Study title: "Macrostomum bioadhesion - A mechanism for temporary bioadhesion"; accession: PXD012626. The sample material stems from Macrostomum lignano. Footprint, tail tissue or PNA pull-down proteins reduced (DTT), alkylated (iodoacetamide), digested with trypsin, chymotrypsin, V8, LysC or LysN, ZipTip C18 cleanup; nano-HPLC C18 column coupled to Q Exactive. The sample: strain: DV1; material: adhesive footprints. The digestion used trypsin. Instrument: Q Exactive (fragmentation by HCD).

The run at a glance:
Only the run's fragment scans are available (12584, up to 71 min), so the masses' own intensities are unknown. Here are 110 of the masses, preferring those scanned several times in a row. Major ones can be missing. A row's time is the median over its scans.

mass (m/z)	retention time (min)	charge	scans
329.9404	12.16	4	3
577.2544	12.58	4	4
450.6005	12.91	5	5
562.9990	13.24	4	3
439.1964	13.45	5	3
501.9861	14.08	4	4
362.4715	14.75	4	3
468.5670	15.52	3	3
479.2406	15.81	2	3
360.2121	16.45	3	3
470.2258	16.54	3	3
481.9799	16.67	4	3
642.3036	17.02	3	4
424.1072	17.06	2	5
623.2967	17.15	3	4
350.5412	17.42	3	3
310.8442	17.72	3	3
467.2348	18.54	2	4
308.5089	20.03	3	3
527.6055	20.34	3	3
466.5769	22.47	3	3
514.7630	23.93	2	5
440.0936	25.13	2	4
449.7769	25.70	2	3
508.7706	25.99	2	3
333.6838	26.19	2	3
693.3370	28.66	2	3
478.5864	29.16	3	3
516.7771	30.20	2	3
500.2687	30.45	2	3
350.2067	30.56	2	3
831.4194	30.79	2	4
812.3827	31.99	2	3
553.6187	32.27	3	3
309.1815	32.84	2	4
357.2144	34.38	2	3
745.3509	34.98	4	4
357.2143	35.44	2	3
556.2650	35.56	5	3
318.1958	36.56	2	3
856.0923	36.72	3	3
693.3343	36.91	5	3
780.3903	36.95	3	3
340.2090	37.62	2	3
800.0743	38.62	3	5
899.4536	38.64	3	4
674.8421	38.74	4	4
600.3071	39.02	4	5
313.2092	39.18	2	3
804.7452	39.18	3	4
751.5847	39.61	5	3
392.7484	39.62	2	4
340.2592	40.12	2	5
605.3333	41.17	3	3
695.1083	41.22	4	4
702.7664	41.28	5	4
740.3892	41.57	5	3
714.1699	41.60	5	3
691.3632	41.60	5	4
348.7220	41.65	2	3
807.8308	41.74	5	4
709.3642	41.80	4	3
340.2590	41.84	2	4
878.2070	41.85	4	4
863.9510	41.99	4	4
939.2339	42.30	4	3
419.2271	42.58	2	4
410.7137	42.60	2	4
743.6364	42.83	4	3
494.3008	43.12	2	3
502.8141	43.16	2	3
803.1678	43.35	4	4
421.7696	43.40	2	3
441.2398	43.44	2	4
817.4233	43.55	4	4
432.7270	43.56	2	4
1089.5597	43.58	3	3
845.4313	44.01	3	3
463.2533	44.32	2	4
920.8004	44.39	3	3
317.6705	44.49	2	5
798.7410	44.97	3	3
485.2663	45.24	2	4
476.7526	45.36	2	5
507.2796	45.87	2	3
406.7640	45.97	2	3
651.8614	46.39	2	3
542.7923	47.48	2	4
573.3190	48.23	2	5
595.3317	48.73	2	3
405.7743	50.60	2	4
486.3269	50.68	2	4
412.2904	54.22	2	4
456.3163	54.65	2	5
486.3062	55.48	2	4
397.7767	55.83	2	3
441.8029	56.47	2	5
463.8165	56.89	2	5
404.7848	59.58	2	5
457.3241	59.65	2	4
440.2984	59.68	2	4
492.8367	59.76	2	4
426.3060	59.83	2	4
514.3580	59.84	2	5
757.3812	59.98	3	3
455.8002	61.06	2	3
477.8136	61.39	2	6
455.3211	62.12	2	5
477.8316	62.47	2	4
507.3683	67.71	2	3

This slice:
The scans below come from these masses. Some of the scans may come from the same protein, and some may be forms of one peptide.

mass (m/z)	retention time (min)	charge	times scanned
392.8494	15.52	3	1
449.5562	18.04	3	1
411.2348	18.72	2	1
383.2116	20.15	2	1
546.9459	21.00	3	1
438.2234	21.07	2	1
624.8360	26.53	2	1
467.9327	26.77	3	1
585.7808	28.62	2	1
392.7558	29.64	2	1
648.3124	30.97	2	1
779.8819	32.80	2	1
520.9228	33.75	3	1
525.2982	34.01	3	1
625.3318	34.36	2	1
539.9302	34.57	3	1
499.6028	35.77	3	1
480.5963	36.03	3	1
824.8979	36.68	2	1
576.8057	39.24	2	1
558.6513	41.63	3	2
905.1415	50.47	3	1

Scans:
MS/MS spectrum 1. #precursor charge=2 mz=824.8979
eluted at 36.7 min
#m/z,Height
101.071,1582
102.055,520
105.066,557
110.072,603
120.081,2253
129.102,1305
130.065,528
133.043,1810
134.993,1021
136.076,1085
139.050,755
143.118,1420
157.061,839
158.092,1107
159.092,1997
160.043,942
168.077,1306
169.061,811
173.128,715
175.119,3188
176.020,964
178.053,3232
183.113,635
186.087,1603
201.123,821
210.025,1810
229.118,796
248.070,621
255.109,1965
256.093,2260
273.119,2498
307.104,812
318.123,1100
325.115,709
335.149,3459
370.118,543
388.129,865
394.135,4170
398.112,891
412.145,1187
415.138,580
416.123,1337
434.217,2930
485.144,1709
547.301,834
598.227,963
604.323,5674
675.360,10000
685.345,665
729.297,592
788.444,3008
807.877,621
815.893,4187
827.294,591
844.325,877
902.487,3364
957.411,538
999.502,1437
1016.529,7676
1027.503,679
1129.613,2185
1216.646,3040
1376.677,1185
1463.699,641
Best candidate: QGSC[Carbamidomethyl]SINNIAGLVC[Carbamidomethyl]R
ID confidence: very high, 99%
Labelled peaks: 675.360 is y6 | 1016.529 is y9 | 604.323 is y5 | 815.893 is p-H2O²⁺ | 335.149 is y2 | 902.487 is y8 | 175.119 is y1 | 1216.646 is y11 | 788.444 is y7 | 434.217 is y3 | 273.119 is b3 | 256.093 is b3-NH3 | 1129.613 is y10 | 255.109 is b3-H2O | 133.043 is C(cam) immonium | 186.087 is b2 | 101.071 is a1 | 999.502 is y9-NH3 | 416.123 is b4-NH3 | 168.077 is b2-H2O | 1376.677 is y12 | 158.092 is a2 | 318.123 is y2-NH3 | 844.325 is b8-NH3 | 547.301 is y4 | 201.123 is internal SI | 169.061 is b2-NH3 | 173.128 is internal SI-CO | 1463.699 is y13 | 183.113 is internal SI-H2O | 248.070 is internal SC[Carbamidomethyl] | 729.297 is b7-H2O | 415.138 is b4-H2O | 957.411 is b9-NH3

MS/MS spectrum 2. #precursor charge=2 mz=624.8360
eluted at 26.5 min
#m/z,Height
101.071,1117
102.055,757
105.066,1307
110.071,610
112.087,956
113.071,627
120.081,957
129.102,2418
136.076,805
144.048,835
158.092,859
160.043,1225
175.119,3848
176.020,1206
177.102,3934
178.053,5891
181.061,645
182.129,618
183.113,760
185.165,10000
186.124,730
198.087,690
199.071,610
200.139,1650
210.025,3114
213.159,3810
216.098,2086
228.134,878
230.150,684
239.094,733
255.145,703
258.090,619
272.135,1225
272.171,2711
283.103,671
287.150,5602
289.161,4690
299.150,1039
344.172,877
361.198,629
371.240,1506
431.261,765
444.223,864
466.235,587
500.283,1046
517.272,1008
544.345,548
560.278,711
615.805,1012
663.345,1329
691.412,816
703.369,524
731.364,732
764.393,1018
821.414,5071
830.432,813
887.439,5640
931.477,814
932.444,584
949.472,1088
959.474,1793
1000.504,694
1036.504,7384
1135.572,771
Best candidate: IVSQGTYEVPR
ID confidence: high, 90%
Labelled peaks: 185.165 is a2 | 1036.504 is y9 | 821.414 is y7 | 175.119 is y1 | 213.159 is b2 | 272.171 is y2 | 216.098 is internal SQ | 959.474 is b9-H2O | 371.240 is y3 | 663.345 is y5 | 101.071 is Q immonium | 949.472 is y8 | 500.283 is y4 | 764.393 is y6 | 112.087 is R-NH3 immonium | 158.092 is y1-NH3 | 136.076 is Y immonium | 1135.572 is y10 | 102.055 is E immonium | 731.364 is b7-H2O | 255.145 is y2-NH3 | 198.087 is internal SQ-H2O | 466.235 is y8-H2O²⁺ | 932.444 is y8-NH3

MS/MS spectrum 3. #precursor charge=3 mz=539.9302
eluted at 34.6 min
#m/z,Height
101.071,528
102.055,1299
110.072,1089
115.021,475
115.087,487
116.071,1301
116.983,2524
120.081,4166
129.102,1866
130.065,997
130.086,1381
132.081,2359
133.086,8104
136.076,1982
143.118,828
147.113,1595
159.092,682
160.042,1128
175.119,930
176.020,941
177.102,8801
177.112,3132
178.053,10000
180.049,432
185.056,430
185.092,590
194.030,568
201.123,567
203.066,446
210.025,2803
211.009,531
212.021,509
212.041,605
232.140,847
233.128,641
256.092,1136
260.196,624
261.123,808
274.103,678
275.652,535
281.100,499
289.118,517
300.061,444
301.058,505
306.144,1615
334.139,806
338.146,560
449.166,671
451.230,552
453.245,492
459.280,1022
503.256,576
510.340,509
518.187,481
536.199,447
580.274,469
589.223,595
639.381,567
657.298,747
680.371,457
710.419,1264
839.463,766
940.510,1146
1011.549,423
Best candidate: [Carbamidomethyl]-FEDSAATEAEHLIK
ID confidence: moderate, 70%
Alternative assignments: something else - very low, 30%
Labelled peaks: 177.102 is a1 | 120.081 is F immonium | 129.102 is y1-H2O | 306.144 is a2 | 147.113 is y1 | 130.086 is y1-NH3 | 102.055 is E immonium | 710.419 is y6 | 940.510 is y8 | 256.092 is internal DSA-H2O | 110.072 is H immonium | 334.139 is b2 | 839.463 is y7 | 274.103 is internal DSA | 449.166 is b3 | 260.196 is y2 | 589.223 is b5-H2O | 639.381 is y5 | 338.146 is internal AEH | 451.230 is internal AEHL | 510.340 is y4 | 518.187 is b4-H2O | 536.199 is b4 | 1011.549 is y9

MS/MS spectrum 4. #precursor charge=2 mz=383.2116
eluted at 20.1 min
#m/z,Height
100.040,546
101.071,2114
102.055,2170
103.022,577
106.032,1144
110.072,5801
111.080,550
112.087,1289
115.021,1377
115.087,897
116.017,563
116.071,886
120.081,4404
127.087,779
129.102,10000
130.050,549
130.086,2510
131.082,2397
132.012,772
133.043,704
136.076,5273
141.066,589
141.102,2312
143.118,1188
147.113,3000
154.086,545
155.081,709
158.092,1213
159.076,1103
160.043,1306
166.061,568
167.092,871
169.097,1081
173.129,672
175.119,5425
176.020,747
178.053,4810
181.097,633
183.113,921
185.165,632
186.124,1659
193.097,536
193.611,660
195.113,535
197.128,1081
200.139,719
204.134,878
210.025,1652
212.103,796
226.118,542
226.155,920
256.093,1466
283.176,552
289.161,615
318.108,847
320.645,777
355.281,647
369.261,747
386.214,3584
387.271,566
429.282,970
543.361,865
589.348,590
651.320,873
Best candidate: no peptide assigned

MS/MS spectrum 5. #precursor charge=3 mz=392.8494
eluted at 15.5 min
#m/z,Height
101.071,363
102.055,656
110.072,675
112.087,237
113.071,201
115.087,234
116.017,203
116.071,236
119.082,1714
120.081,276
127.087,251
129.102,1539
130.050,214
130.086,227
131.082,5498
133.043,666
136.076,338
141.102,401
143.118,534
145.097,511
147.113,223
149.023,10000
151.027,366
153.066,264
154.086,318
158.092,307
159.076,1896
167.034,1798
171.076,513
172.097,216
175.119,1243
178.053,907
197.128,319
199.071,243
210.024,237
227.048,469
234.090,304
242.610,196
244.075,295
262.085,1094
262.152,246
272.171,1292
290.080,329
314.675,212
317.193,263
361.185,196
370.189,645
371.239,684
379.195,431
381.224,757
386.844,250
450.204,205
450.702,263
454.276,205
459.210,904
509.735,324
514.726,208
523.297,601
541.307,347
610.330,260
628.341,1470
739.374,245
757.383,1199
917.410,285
Best candidate: not identified

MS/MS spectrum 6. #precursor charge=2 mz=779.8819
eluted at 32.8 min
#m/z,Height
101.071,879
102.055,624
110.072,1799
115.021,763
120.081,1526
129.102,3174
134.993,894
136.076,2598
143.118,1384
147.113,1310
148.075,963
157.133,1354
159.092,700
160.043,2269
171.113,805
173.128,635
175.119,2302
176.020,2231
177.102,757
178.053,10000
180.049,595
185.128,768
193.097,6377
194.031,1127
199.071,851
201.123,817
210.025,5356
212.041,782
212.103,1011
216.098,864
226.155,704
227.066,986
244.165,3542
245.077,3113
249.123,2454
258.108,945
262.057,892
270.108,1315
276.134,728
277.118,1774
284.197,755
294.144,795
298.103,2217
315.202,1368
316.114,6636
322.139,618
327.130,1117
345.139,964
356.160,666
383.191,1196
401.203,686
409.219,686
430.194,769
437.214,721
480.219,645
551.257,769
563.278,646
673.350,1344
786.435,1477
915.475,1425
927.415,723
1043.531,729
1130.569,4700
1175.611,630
Best candidate: EDAISQELTQEAPK
ID confidence: very high, 99%
Labelled peaks: 316.114 is b3 | 1130.569 is y10 | 244.165 is y2 | 129.102 is y1-H2O | 245.077 is b2 | 298.103 is b3-H2O | 786.435 is y7 | 915.475 is y8 | 315.202 is y3 | 673.350 is y6 | 147.113 is y1 | 327.130 is internal SQE-H2O | 227.066 is b2-H2O | 345.139 is internal SQE | 101.071 is Q immonium | 430.194 is internal TQEA | 1043.531 is y9 | 226.155 is y2-H2O | 102.055 is a1

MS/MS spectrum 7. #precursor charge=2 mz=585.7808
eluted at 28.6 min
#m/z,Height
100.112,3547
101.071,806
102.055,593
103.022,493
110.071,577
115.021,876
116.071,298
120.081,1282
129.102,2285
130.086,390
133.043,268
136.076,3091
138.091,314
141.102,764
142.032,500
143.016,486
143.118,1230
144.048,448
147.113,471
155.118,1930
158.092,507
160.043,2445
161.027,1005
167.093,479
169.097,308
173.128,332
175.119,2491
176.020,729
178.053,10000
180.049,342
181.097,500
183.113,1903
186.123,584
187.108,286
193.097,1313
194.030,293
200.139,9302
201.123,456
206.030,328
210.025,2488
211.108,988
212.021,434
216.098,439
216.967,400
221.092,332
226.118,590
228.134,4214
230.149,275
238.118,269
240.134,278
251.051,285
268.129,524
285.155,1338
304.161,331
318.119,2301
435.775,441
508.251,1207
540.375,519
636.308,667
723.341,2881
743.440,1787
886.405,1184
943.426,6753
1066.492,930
Best candidate: NLGYSQGFER
ID confidence: very high, 99%
Labelled peaks: 200.139 is a2 | 943.426 is y8 | 228.134 is b2 | 136.076 is Y immonium | 723.341 is y6 | 175.119 is y1 | 285.155 is b3 | 193.097 is internal GY-CO | 120.081 is F immonium | 508.251 is y4 | 886.405 is y7 | 211.108 is b2-NH3 | 101.071 is Q immonium | 636.308 is y5 | 102.055 is E immonium | 268.129 is b3-NH3 | 158.092 is y1-NH3 | 216.098 is internal SQ | 221.092 is internal GY | 304.161 is y2

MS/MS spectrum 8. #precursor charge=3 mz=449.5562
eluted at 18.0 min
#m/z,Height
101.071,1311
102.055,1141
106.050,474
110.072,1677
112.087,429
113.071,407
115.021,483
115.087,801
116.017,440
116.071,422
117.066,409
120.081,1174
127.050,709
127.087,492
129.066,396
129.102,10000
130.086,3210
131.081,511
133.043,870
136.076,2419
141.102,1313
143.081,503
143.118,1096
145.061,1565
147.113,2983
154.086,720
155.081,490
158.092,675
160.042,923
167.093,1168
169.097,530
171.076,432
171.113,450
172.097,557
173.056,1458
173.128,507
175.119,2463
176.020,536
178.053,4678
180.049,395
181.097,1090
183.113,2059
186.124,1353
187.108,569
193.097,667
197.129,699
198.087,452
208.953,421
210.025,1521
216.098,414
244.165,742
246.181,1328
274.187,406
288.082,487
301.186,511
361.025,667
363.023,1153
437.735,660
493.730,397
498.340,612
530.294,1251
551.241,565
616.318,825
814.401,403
Best candidate: N[Deamidated]GDGKLDRDEVK
ID confidence: very high, 99%
Labelled peaks: 129.102 is y1-H2O | 130.086 is y1-NH3 | 147.113 is y1 | 145.061 is a2 | 173.056 is b2 | 246.181 is y2 | 530.294 is y9²⁺ | 102.055 is E immonium | 616.318 is y11²⁺ | 437.735 is y7²⁺ | 551.241 is b10²⁺ | 288.082 is b3 | 112.087 is R-NH3 immonium

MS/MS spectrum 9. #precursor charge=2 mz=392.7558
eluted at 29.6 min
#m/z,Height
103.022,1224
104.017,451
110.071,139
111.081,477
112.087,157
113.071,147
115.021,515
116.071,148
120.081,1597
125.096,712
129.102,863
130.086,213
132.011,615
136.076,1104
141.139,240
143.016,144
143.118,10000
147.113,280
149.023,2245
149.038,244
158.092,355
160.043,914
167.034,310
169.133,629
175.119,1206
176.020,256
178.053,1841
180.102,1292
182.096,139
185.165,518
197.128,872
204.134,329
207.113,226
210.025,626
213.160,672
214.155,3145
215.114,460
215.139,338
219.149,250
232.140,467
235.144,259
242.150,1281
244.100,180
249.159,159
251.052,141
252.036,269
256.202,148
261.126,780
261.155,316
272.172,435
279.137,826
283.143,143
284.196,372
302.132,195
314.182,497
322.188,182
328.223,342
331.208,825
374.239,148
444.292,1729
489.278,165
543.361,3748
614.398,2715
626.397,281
Best candidate: [Carbamidomethyl]-LAVLVGR
ID confidence: high, 85%
Alternative assignments: something else - very low, 15%
Labelled peaks: 143.118 is a1 | 543.361 is y5 | 214.155 is a2 | 614.398 is y6 | 444.292 is y4 | 242.150 is b2 | 175.119 is y1 | 331.208 is y3 | 213.160 is internal VL | 185.165 is internal VL-CO | 314.182 is y3-NH3 | 232.140 is y2 | 215.114 is y2-NH3 | 284.196 is internal AVL | 158.092 is y1-NH3 | 112.087 is R-NH3 immonium

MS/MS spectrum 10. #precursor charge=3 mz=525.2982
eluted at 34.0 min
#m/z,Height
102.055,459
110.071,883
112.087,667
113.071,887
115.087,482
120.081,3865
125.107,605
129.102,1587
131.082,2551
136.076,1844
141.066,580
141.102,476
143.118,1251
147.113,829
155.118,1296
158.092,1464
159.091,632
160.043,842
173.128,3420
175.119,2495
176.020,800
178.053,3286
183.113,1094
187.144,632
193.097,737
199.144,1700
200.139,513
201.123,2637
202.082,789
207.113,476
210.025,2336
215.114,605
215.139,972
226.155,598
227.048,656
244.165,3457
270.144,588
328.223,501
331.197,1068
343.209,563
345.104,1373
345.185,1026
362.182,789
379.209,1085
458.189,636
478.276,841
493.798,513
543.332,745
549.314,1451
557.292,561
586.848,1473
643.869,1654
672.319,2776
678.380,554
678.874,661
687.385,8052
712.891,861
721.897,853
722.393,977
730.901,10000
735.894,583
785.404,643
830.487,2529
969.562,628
Best candidate: LSSNSVRPAIAVFGR
ID confidence: very high, 99%
Labelled peaks: 730.901 is y14²⁺ | 687.385 is y13²⁺ | 120.081 is F immonium | 173.128 is a2 | 201.123 is b2 | 830.487 is y8 | 175.119 is y1 | 643.869 is y12²⁺ | 586.848 is y11²⁺ | 158.092 is y1-NH3 | 549.314 is y5 | 183.113 is b2-H2O | 379.209 is y3 | 722.393 is y14-NH3²⁺ | 721.897 is y14-H2O²⁺ | 478.276 is y4 | 202.082 is internal SN | 362.182 is y3-NH3 | 543.332 is y10²⁺ | 112.087 is R-NH3 immonium | 678.874 is y13-NH3²⁺ | 969.562 is y9-NH3 | 215.114 is y2-NH3 | 270.144 is b3-H2O | 343.209 is internal SVR | 678.380 is y13-H2O²⁺ | 493.798 is y9²⁺

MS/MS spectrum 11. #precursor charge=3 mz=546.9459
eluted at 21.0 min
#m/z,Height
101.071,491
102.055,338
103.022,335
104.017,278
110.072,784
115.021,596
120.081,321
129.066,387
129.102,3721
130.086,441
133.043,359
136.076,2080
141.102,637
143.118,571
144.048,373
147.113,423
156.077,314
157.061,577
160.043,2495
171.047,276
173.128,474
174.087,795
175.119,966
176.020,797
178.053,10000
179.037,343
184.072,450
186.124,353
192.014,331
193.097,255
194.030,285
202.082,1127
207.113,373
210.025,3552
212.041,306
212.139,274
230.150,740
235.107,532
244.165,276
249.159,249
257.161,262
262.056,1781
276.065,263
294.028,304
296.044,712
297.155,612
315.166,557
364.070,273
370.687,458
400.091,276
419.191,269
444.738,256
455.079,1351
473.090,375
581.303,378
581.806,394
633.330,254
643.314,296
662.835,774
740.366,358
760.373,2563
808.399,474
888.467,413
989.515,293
Best candidate: NSIYATTKPTHSYR
ID confidence: very high, 99%
Labelled peaks: 760.373 is y6 | 136.076 is Y immonium | 202.082 is b2 | 175.119 is y1 | 174.087 is a2 | 110.072 is H immonium | 662.835 is y11²⁺ | 297.155 is b3-H2O | 315.166 is b3 | 184.072 is b2-H2O | 888.467 is y7 | 581.806 is y10²⁺+i | 581.303 is y10²⁺ | 989.515 is y8 | 444.738 is y7²⁺

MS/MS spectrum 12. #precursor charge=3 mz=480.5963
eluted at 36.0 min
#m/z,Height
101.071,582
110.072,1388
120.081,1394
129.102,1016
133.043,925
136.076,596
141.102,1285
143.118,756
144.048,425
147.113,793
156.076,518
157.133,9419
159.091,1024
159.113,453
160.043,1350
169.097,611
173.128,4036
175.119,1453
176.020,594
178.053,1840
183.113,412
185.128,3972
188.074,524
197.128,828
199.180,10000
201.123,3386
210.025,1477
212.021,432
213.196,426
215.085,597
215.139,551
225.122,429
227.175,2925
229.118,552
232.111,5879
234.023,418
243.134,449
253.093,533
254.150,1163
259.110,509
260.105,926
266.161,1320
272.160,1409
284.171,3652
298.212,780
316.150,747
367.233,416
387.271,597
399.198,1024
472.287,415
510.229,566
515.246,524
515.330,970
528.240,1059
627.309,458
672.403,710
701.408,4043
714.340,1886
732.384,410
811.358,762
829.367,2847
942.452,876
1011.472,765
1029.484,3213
Best candidate: LIAISLDSVEDHK
ID confidence: very high, 99%
Labelled peaks: 199.180 is a2 | 284.171 is y2 | 1029.484 is y9 | 227.175 is b2 | 829.367 is y7 | 714.340 is y6 | 272.160 is internal AIS | 110.072 is H immonium | 266.161 is y2-H2O | 254.150 is internal AIS-H2O | 528.240 is y4 | 399.198 is y3 | 129.102 is y1-H2O | 942.452 is y8 | 147.113 is y1 | 298.212 is b3 | 1011.472 is y9-H2O | 811.358 is y7-H2O | 316.150 is internal SLD | 510.229 is y4-H2O | 515.246 is y9²⁺ | 627.309 is y5

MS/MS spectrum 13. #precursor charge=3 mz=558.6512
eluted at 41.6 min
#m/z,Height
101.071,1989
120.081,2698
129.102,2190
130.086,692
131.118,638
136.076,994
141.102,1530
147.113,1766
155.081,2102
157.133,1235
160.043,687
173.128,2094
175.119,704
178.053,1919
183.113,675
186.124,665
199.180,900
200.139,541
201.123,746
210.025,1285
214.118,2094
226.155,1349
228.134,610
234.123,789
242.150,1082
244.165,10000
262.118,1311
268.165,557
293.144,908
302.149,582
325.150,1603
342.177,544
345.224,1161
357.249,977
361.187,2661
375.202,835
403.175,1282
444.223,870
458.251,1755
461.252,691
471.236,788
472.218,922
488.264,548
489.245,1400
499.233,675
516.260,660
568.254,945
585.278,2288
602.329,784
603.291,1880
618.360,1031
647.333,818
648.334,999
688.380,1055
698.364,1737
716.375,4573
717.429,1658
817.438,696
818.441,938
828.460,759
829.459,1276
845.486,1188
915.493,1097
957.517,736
Best candidate: IRAM[Oxidation]DLINIMVQLK
ID confidence: very high, 99%
Labelled peaks: 244.165 is y4²⁺ | 716.375 is b6 | 585.278 is b5-H2O | 129.102 is y1-H2O | 101.071 is Q immonium | 603.291 is b5 | 147.113 is y1 | 698.364 is b6-H2O | 829.459 is b7 | 845.486 is y7 | 688.380 is a6 | 618.360 is y5 | 293.144 is b5-H2O²⁺ | 471.236 is b4-NH3 | 828.460 is y7-NH3 | 130.086 is y1-NH3 | 302.149 is b5²⁺ | 488.264 is b4

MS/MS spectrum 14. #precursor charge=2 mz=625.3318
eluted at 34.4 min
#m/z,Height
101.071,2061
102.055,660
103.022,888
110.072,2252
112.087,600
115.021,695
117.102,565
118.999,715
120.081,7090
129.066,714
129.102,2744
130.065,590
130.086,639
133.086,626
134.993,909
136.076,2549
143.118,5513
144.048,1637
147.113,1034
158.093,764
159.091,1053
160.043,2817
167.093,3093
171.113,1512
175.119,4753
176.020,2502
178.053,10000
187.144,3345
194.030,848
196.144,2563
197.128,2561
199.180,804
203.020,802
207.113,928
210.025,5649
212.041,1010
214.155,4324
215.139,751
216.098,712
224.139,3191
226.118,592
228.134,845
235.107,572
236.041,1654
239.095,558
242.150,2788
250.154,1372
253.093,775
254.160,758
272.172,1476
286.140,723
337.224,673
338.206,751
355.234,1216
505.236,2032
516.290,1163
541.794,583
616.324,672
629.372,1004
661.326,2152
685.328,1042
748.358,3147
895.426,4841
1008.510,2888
Best candidate: QLIFSGVGGTDR
ID confidence: very high, 99%
Labelled peaks: 120.081 is F immonium | 895.426 is y9 | 175.119 is y1 | 214.155 is a2 | 224.139 is b2-H2O | 748.358 is y8 | 1008.510 is y10 | 242.150 is b2 | 661.326 is y7 | 101.071 is a1 | 505.236 is y5 | 355.234 is b3 | 158.093 is y1-NH3 | 338.206 is b3-NH3 | 216.098 is internal GGT | 337.224 is b3-H2O | 616.324 is p-H2O²⁺ | 112.087 is R-NH3 immonium

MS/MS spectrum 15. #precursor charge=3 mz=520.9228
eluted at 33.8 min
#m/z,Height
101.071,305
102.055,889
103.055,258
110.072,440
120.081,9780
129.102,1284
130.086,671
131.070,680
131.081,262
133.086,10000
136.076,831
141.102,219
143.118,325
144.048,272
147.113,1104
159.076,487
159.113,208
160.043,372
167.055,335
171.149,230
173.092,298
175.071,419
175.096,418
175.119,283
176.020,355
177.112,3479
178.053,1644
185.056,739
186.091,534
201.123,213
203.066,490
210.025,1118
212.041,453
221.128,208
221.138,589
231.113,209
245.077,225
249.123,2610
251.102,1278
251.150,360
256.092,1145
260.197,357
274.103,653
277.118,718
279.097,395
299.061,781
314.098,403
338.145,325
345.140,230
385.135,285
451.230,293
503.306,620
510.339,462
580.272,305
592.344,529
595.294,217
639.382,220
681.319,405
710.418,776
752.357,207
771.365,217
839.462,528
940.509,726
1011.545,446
Best candidate: FEDSAATEAEHLIK
ID confidence: very high, 99%
Labelled peaks: 120.081 is F immonium | 249.123 is a2 | 129.102 is y1-H2O | 256.092 is internal DSA-H2O | 147.113 is y1 | 102.055 is E immonium | 710.418 is y6 | 940.509 is y8 | 277.118 is b2 | 130.086 is y1-NH3 | 274.103 is internal DSA | 839.462 is y7 | 510.339 is y4 | 1011.545 is y9 | 110.072 is H immonium | 260.197 is y2 | 338.145 is internal AEH | 451.230 is internal AEHL | 345.140 is internal DSAA | 639.382 is y5

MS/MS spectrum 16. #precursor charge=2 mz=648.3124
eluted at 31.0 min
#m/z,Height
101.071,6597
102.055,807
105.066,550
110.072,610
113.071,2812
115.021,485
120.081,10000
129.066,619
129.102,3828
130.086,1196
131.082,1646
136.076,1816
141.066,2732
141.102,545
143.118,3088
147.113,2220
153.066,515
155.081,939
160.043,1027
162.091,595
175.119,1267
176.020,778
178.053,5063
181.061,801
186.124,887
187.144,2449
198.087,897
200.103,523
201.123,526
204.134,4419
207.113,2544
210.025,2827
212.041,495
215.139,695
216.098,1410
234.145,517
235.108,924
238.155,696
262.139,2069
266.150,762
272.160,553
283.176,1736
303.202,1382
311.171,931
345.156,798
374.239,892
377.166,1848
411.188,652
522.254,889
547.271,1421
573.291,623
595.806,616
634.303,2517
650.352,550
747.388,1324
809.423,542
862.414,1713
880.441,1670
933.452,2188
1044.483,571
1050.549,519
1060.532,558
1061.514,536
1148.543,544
Best candidate: FSQADLSGIDDK
ID confidence: high, 90%
Labelled peaks: 120.081 is F immonium | 101.071 is Q immonium | 129.102 is y1-H2O | 207.113 is a2 | 634.303 is y6 | 147.113 is y1 | 933.452 is y9 | 262.139 is y2 | 377.166 is y3 | 862.414 is y8 | 547.271 is y5 | 747.388 is y7 | 130.086 is y1-NH3 | 235.108 is b2 | 522.254 is y10-H2O²⁺ | 345.156 is b3-H2O | 1044.483 is y10-NH3 | 1148.543 is y11 | 1061.514 is y10

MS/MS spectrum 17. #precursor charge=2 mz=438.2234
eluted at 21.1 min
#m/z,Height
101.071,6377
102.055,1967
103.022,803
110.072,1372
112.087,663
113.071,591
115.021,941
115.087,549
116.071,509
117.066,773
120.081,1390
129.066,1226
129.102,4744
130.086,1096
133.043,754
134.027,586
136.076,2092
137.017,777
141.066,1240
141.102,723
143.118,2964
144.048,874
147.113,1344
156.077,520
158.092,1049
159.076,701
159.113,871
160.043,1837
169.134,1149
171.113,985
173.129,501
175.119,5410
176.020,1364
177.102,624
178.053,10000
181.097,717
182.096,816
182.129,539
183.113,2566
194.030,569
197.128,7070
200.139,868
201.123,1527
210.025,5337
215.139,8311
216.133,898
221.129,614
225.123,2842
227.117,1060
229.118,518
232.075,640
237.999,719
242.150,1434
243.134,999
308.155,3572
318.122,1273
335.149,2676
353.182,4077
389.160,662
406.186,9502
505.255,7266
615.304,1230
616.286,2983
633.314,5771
Best candidate: ELQVAC[Carbamidomethyl]R
ID confidence: high, 95%
Labelled peaks: 406.186 is y3 | 215.139 is a2 | 505.255 is y4 | 101.071 is Q immonium | 633.314 is y5 | 175.119 is y1 | 353.182 is b3-H2O | 616.286 is y5-NH3 | 143.118 is internal VA-CO | 225.123 is b2-H2O | 335.149 is y2 | 102.055 is a1 | 242.150 is internal LQ | 318.122 is y2-NH3 | 158.092 is y1-NH3 | 243.134 is b2 | 171.113 is internal VA | 133.043 is C(cam) immonium | 112.087 is R-NH3 immonium | 389.160 is y3-NH3 | 232.075 is internal AC[Carbamidomethyl]

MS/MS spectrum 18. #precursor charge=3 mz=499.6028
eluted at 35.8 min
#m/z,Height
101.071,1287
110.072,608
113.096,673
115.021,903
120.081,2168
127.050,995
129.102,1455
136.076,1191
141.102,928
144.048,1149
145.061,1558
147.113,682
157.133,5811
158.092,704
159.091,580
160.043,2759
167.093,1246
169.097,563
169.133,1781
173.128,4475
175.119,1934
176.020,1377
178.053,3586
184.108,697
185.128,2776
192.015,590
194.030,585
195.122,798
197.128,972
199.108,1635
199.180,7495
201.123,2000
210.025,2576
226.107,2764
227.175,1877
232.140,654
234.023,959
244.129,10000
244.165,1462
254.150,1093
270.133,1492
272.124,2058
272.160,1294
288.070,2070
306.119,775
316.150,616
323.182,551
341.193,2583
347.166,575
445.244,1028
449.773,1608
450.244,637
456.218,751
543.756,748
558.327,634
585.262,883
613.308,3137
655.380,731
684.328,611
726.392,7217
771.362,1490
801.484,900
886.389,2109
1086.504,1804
Relative to scan 12, the neutral mass is about 57.02 Da heavier. Shared peaks include scan 12's b2 and y1. Shifted by that mass: scan 12's y2 to 341.193, y3 to 456.218, y4 to 585.262, y5 to 684.328, y6 to 771.362.
Best candidate: LIAISLDSVEDH[Carbamidomethyl]K
ID confidence: moderate, 75%
Alternative assignments: something else - very low, 25%
Labelled peaks: 199.180 is a2 | 341.193 is y2 | 886.389 is y7 | 227.175 is b2 | 1086.504 is y9 | 771.362 is y6 | 129.102 is y1-H2O | 585.262 is y4 | 456.218 is y3 | 543.756 is y9²⁺ | 147.113 is y1 | 684.328 is y5 | 110.072 is H immonium | 323.182 is y2-H2O

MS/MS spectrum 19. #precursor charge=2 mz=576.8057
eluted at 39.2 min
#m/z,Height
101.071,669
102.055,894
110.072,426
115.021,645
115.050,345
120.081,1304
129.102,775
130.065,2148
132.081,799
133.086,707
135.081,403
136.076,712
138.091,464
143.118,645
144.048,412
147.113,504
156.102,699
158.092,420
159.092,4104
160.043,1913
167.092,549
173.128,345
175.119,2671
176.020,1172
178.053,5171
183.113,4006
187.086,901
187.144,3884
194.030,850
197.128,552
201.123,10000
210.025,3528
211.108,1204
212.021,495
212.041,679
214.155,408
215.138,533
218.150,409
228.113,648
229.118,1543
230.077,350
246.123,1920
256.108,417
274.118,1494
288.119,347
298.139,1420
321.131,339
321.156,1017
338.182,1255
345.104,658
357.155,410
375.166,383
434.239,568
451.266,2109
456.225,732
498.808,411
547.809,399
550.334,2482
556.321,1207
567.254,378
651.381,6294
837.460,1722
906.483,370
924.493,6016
Best candidate: EVSWTVLYR
ID confidence: very high, 99%
Labelled peaks: 201.123 is a2 | 651.381 is y5 | 924.493 is y7 | 159.092 is W immonium | 175.119 is y1 | 550.334 is y4 | 451.266 is y3 | 246.123 is internal SW-CO | 837.460 is y6 | 229.118 is b2 | 274.118 is internal SW | 298.139 is b3-H2O | 338.182 is y2 | 211.108 is b2-H2O | 321.156 is y2-NH3 | 102.055 is a1 | 136.076 is Y immonium | 434.239 is y3-NH3 | 158.092 is y1-NH3 | 256.108 is internal SW-H2O | 357.155 is internal SWT-H2O | 375.166 is internal SWT | 906.483 is y7-H2O

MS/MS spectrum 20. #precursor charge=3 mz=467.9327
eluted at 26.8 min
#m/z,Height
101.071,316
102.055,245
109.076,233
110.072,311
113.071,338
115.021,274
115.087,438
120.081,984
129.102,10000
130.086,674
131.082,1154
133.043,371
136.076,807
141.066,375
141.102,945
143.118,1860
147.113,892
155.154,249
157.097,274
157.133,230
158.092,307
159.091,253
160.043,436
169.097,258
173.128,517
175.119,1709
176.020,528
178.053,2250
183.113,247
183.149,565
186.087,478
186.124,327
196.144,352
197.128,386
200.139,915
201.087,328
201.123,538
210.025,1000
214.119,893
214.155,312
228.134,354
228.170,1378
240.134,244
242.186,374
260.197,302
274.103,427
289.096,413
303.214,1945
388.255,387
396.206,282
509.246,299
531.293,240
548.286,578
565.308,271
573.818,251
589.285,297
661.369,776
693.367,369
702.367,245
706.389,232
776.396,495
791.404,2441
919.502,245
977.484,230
Best candidate: [Carbamidomethyl]-VVNLKPEFDKR
ID confidence: high, 90%
Labelled peaks: 129.102 is a1 | 791.404 is y6 | 303.214 is y2 | 175.119 is y1 | 228.170 is a2 | 120.081 is F immonium | 200.139 is internal NL-CO | 214.119 is internal VN | 548.286 is y4-NH3 | 242.186 is internal LK | 228.134 is internal NL | 186.124 is internal VN-CO | 158.092 is y1-NH3 | 396.206 is y6²⁺ | 157.097 is b1 | 565.308 is y4 | 573.818 is y9²⁺ | 102.055 is E immonium | 919.502 is y7

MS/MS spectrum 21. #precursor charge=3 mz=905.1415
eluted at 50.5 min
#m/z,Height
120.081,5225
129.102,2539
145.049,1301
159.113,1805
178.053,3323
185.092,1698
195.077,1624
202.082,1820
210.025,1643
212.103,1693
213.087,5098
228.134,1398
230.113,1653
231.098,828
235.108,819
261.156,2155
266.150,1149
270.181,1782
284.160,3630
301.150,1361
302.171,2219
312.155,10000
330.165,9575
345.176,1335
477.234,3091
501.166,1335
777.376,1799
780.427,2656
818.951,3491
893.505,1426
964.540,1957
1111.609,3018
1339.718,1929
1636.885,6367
Best candidate: [Acetyl]-TSVFSNVQTAPSIEVFALTEQFKK
ID confidence: high, 90%
Labelled peaks: 312.155 is b3-H2O | 330.165 is b3 | 1636.885 is y14 | 120.081 is F immonium | 213.087 is b2-H2O | 818.951 is y14²⁺ | 477.234 is b4 | 1111.609 is y9 | 780.427 is y6 | 129.102 is y1-H2O | 302.171 is a3 | 964.540 is y8 | 1339.718 is y11 | 202.082 is internal SN | 777.376 is b7 | 185.092 is internal PS | 212.103 is internal QT-H2O | 230.113 is internal QT | 893.505 is y7 | 228.134 is internal VQ | 301.150 is internal SNV | 231.098 is b2 | 235.108 is internal FS

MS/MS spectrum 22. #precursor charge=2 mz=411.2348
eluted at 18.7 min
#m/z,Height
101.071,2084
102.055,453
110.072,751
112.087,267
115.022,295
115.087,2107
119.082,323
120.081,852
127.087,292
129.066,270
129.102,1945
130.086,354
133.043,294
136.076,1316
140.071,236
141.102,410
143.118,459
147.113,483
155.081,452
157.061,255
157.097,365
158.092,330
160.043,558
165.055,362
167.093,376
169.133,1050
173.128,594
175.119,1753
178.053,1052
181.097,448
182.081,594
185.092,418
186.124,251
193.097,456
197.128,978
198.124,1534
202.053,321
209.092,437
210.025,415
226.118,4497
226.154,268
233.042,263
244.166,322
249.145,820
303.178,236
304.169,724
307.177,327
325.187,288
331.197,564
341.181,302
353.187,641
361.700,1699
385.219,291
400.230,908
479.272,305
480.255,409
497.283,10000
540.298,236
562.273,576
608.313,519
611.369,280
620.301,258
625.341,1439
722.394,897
Best candidate: VPQPPQR
ID confidence: very high, 99%
Labelled peaks: 497.283 is y4 | 226.118 is internal PQ | 101.071 is Q immonium | 175.119 is y1 | 361.700 is y6²⁺ | 198.124 is internal PQ-CO | 625.341 is y5 | 169.133 is a2 | 197.128 is b2 | 400.230 is y3 | 722.394 is y6 | 249.145 is y4²⁺ | 353.187 is y6-NH3²⁺ | 608.313 is y5-NH3 | 480.255 is y4-NH3 | 158.092 is y1-NH3 | 307.177 is b3-H2O | 479.272 is y4-H2O | 325.187 is b3 | 112.087 is R-NH3 immonium | 303.178 is y2

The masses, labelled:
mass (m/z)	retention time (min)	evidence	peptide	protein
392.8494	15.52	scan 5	not assigned	-
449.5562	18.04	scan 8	N[Deamidated]GDGKLDRDEVK	Reticulocalbin-3 (A0A267GP25)
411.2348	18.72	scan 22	VPQPPQR	Serine protease 12 (A0A267GQH1)
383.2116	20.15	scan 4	not assigned	-
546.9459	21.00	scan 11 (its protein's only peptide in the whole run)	NSIYATTKPTHSYR	WSC domain-containing protein (A0A267H5V8) (rests on one peptide)
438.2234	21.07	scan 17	ELQVAC[Carbamidomethyl]R	Serine protease 12 (A0A267GQH1)
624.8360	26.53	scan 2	IVSQGTYEVPR	Serine protease 12 (A0A267GQH1)
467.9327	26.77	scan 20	[Carbamidomethyl]-VVNLKPEFDKR	Uncharacterized protein (A0A267ELJ2)
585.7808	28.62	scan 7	NLGYSQGFER	Serine protease 12 (A0A267GQH1)
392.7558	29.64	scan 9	[Carbamidomethyl]-LAVLVGR	Reticulocalbin-3 (A0A267GP25)
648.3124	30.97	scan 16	FSQADLSGIDDK	SUEL-type lectin domain-containing protein (A0A1I8G2Y1)
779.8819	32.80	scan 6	EDAISQELTQEAPK	Translocon-associated protein subunit gamma (A0A1I8HH84)
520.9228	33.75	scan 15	FEDSAATEAEHLIK	Reticulocalbin-3 (A0A267GP25)
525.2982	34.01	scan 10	LSSNSVRPAIAVFGR	SUEL-type lectin domain-containing protein (A0A1I8G2Y1)
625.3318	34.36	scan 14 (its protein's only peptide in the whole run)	QLIFSGVGGTDR	CS domain-containing protein (A0A267E1H9) (rests on one peptide)
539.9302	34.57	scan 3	[Carbamidomethyl]-FEDSAATEAEHLIK (uncertain)	Reticulocalbin-3 (A0A267GP25), if the peptide is right
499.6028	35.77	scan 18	LIAISLDSVEDH[Carbamidomethyl]K (uncertain)	Uncharacterized protein (A0A267ELJ2), if the peptide is right
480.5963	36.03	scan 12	LIAISLDSVEDHK	Uncharacterized protein (A0A267ELJ2)
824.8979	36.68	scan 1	QGSC[Carbamidomethyl]SINNIAGLVC[Carbamidomethyl]R	Serine protease 12 (A0A267GQH1)
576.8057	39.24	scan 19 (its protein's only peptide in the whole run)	EVSWTVLYR	Large ribosomal subunit protein eL24 (A0A267EZK0) (rests on one peptide)
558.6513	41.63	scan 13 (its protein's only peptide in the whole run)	IRAM[Oxidation]DLINIMVQLK	EF-hand domain-containing protein (A0A267GWT0) (rests on one peptide)
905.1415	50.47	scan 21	[Acetyl]-TSVFSNVQTAPSIEVFALTEQFKK	Uncharacterized protein (A0A267GL87)

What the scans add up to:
- Scans 1, 2, 7, 17 and 22: 5 peptides of Serine protease 12 (BOX15_Mlig019311g1, A0A267GQH1). These scans cover residues 187-193, 941-950, 993-1007, 1086-1092 and 1103-1113 of its 1452 residues.
- Scans 8, 9 and 15: 3 peptides of Reticulocalbin-3 (BOX15_Mlig024316g1, A0A267GP25). These scans cover residues 77-83, 247-258 and 265-278 of its 320 residues. Scan 3 may belong here too.
- Scans 10 and 16: 2 peptides of SUEL-type lectin domain-containing protein (A0A1I8G2Y1). These scans cover residues 2000-2014 and 2467-2478 of its 2970 residues.
- Scans 12 and 20: 2 peptides of Uncharacterized protein (BOX15_Mlig004483g1, A0A267ELJ2). These scans cover residues 51-61 and 65-77 of its 218 residues. Scan 18 may belong here too.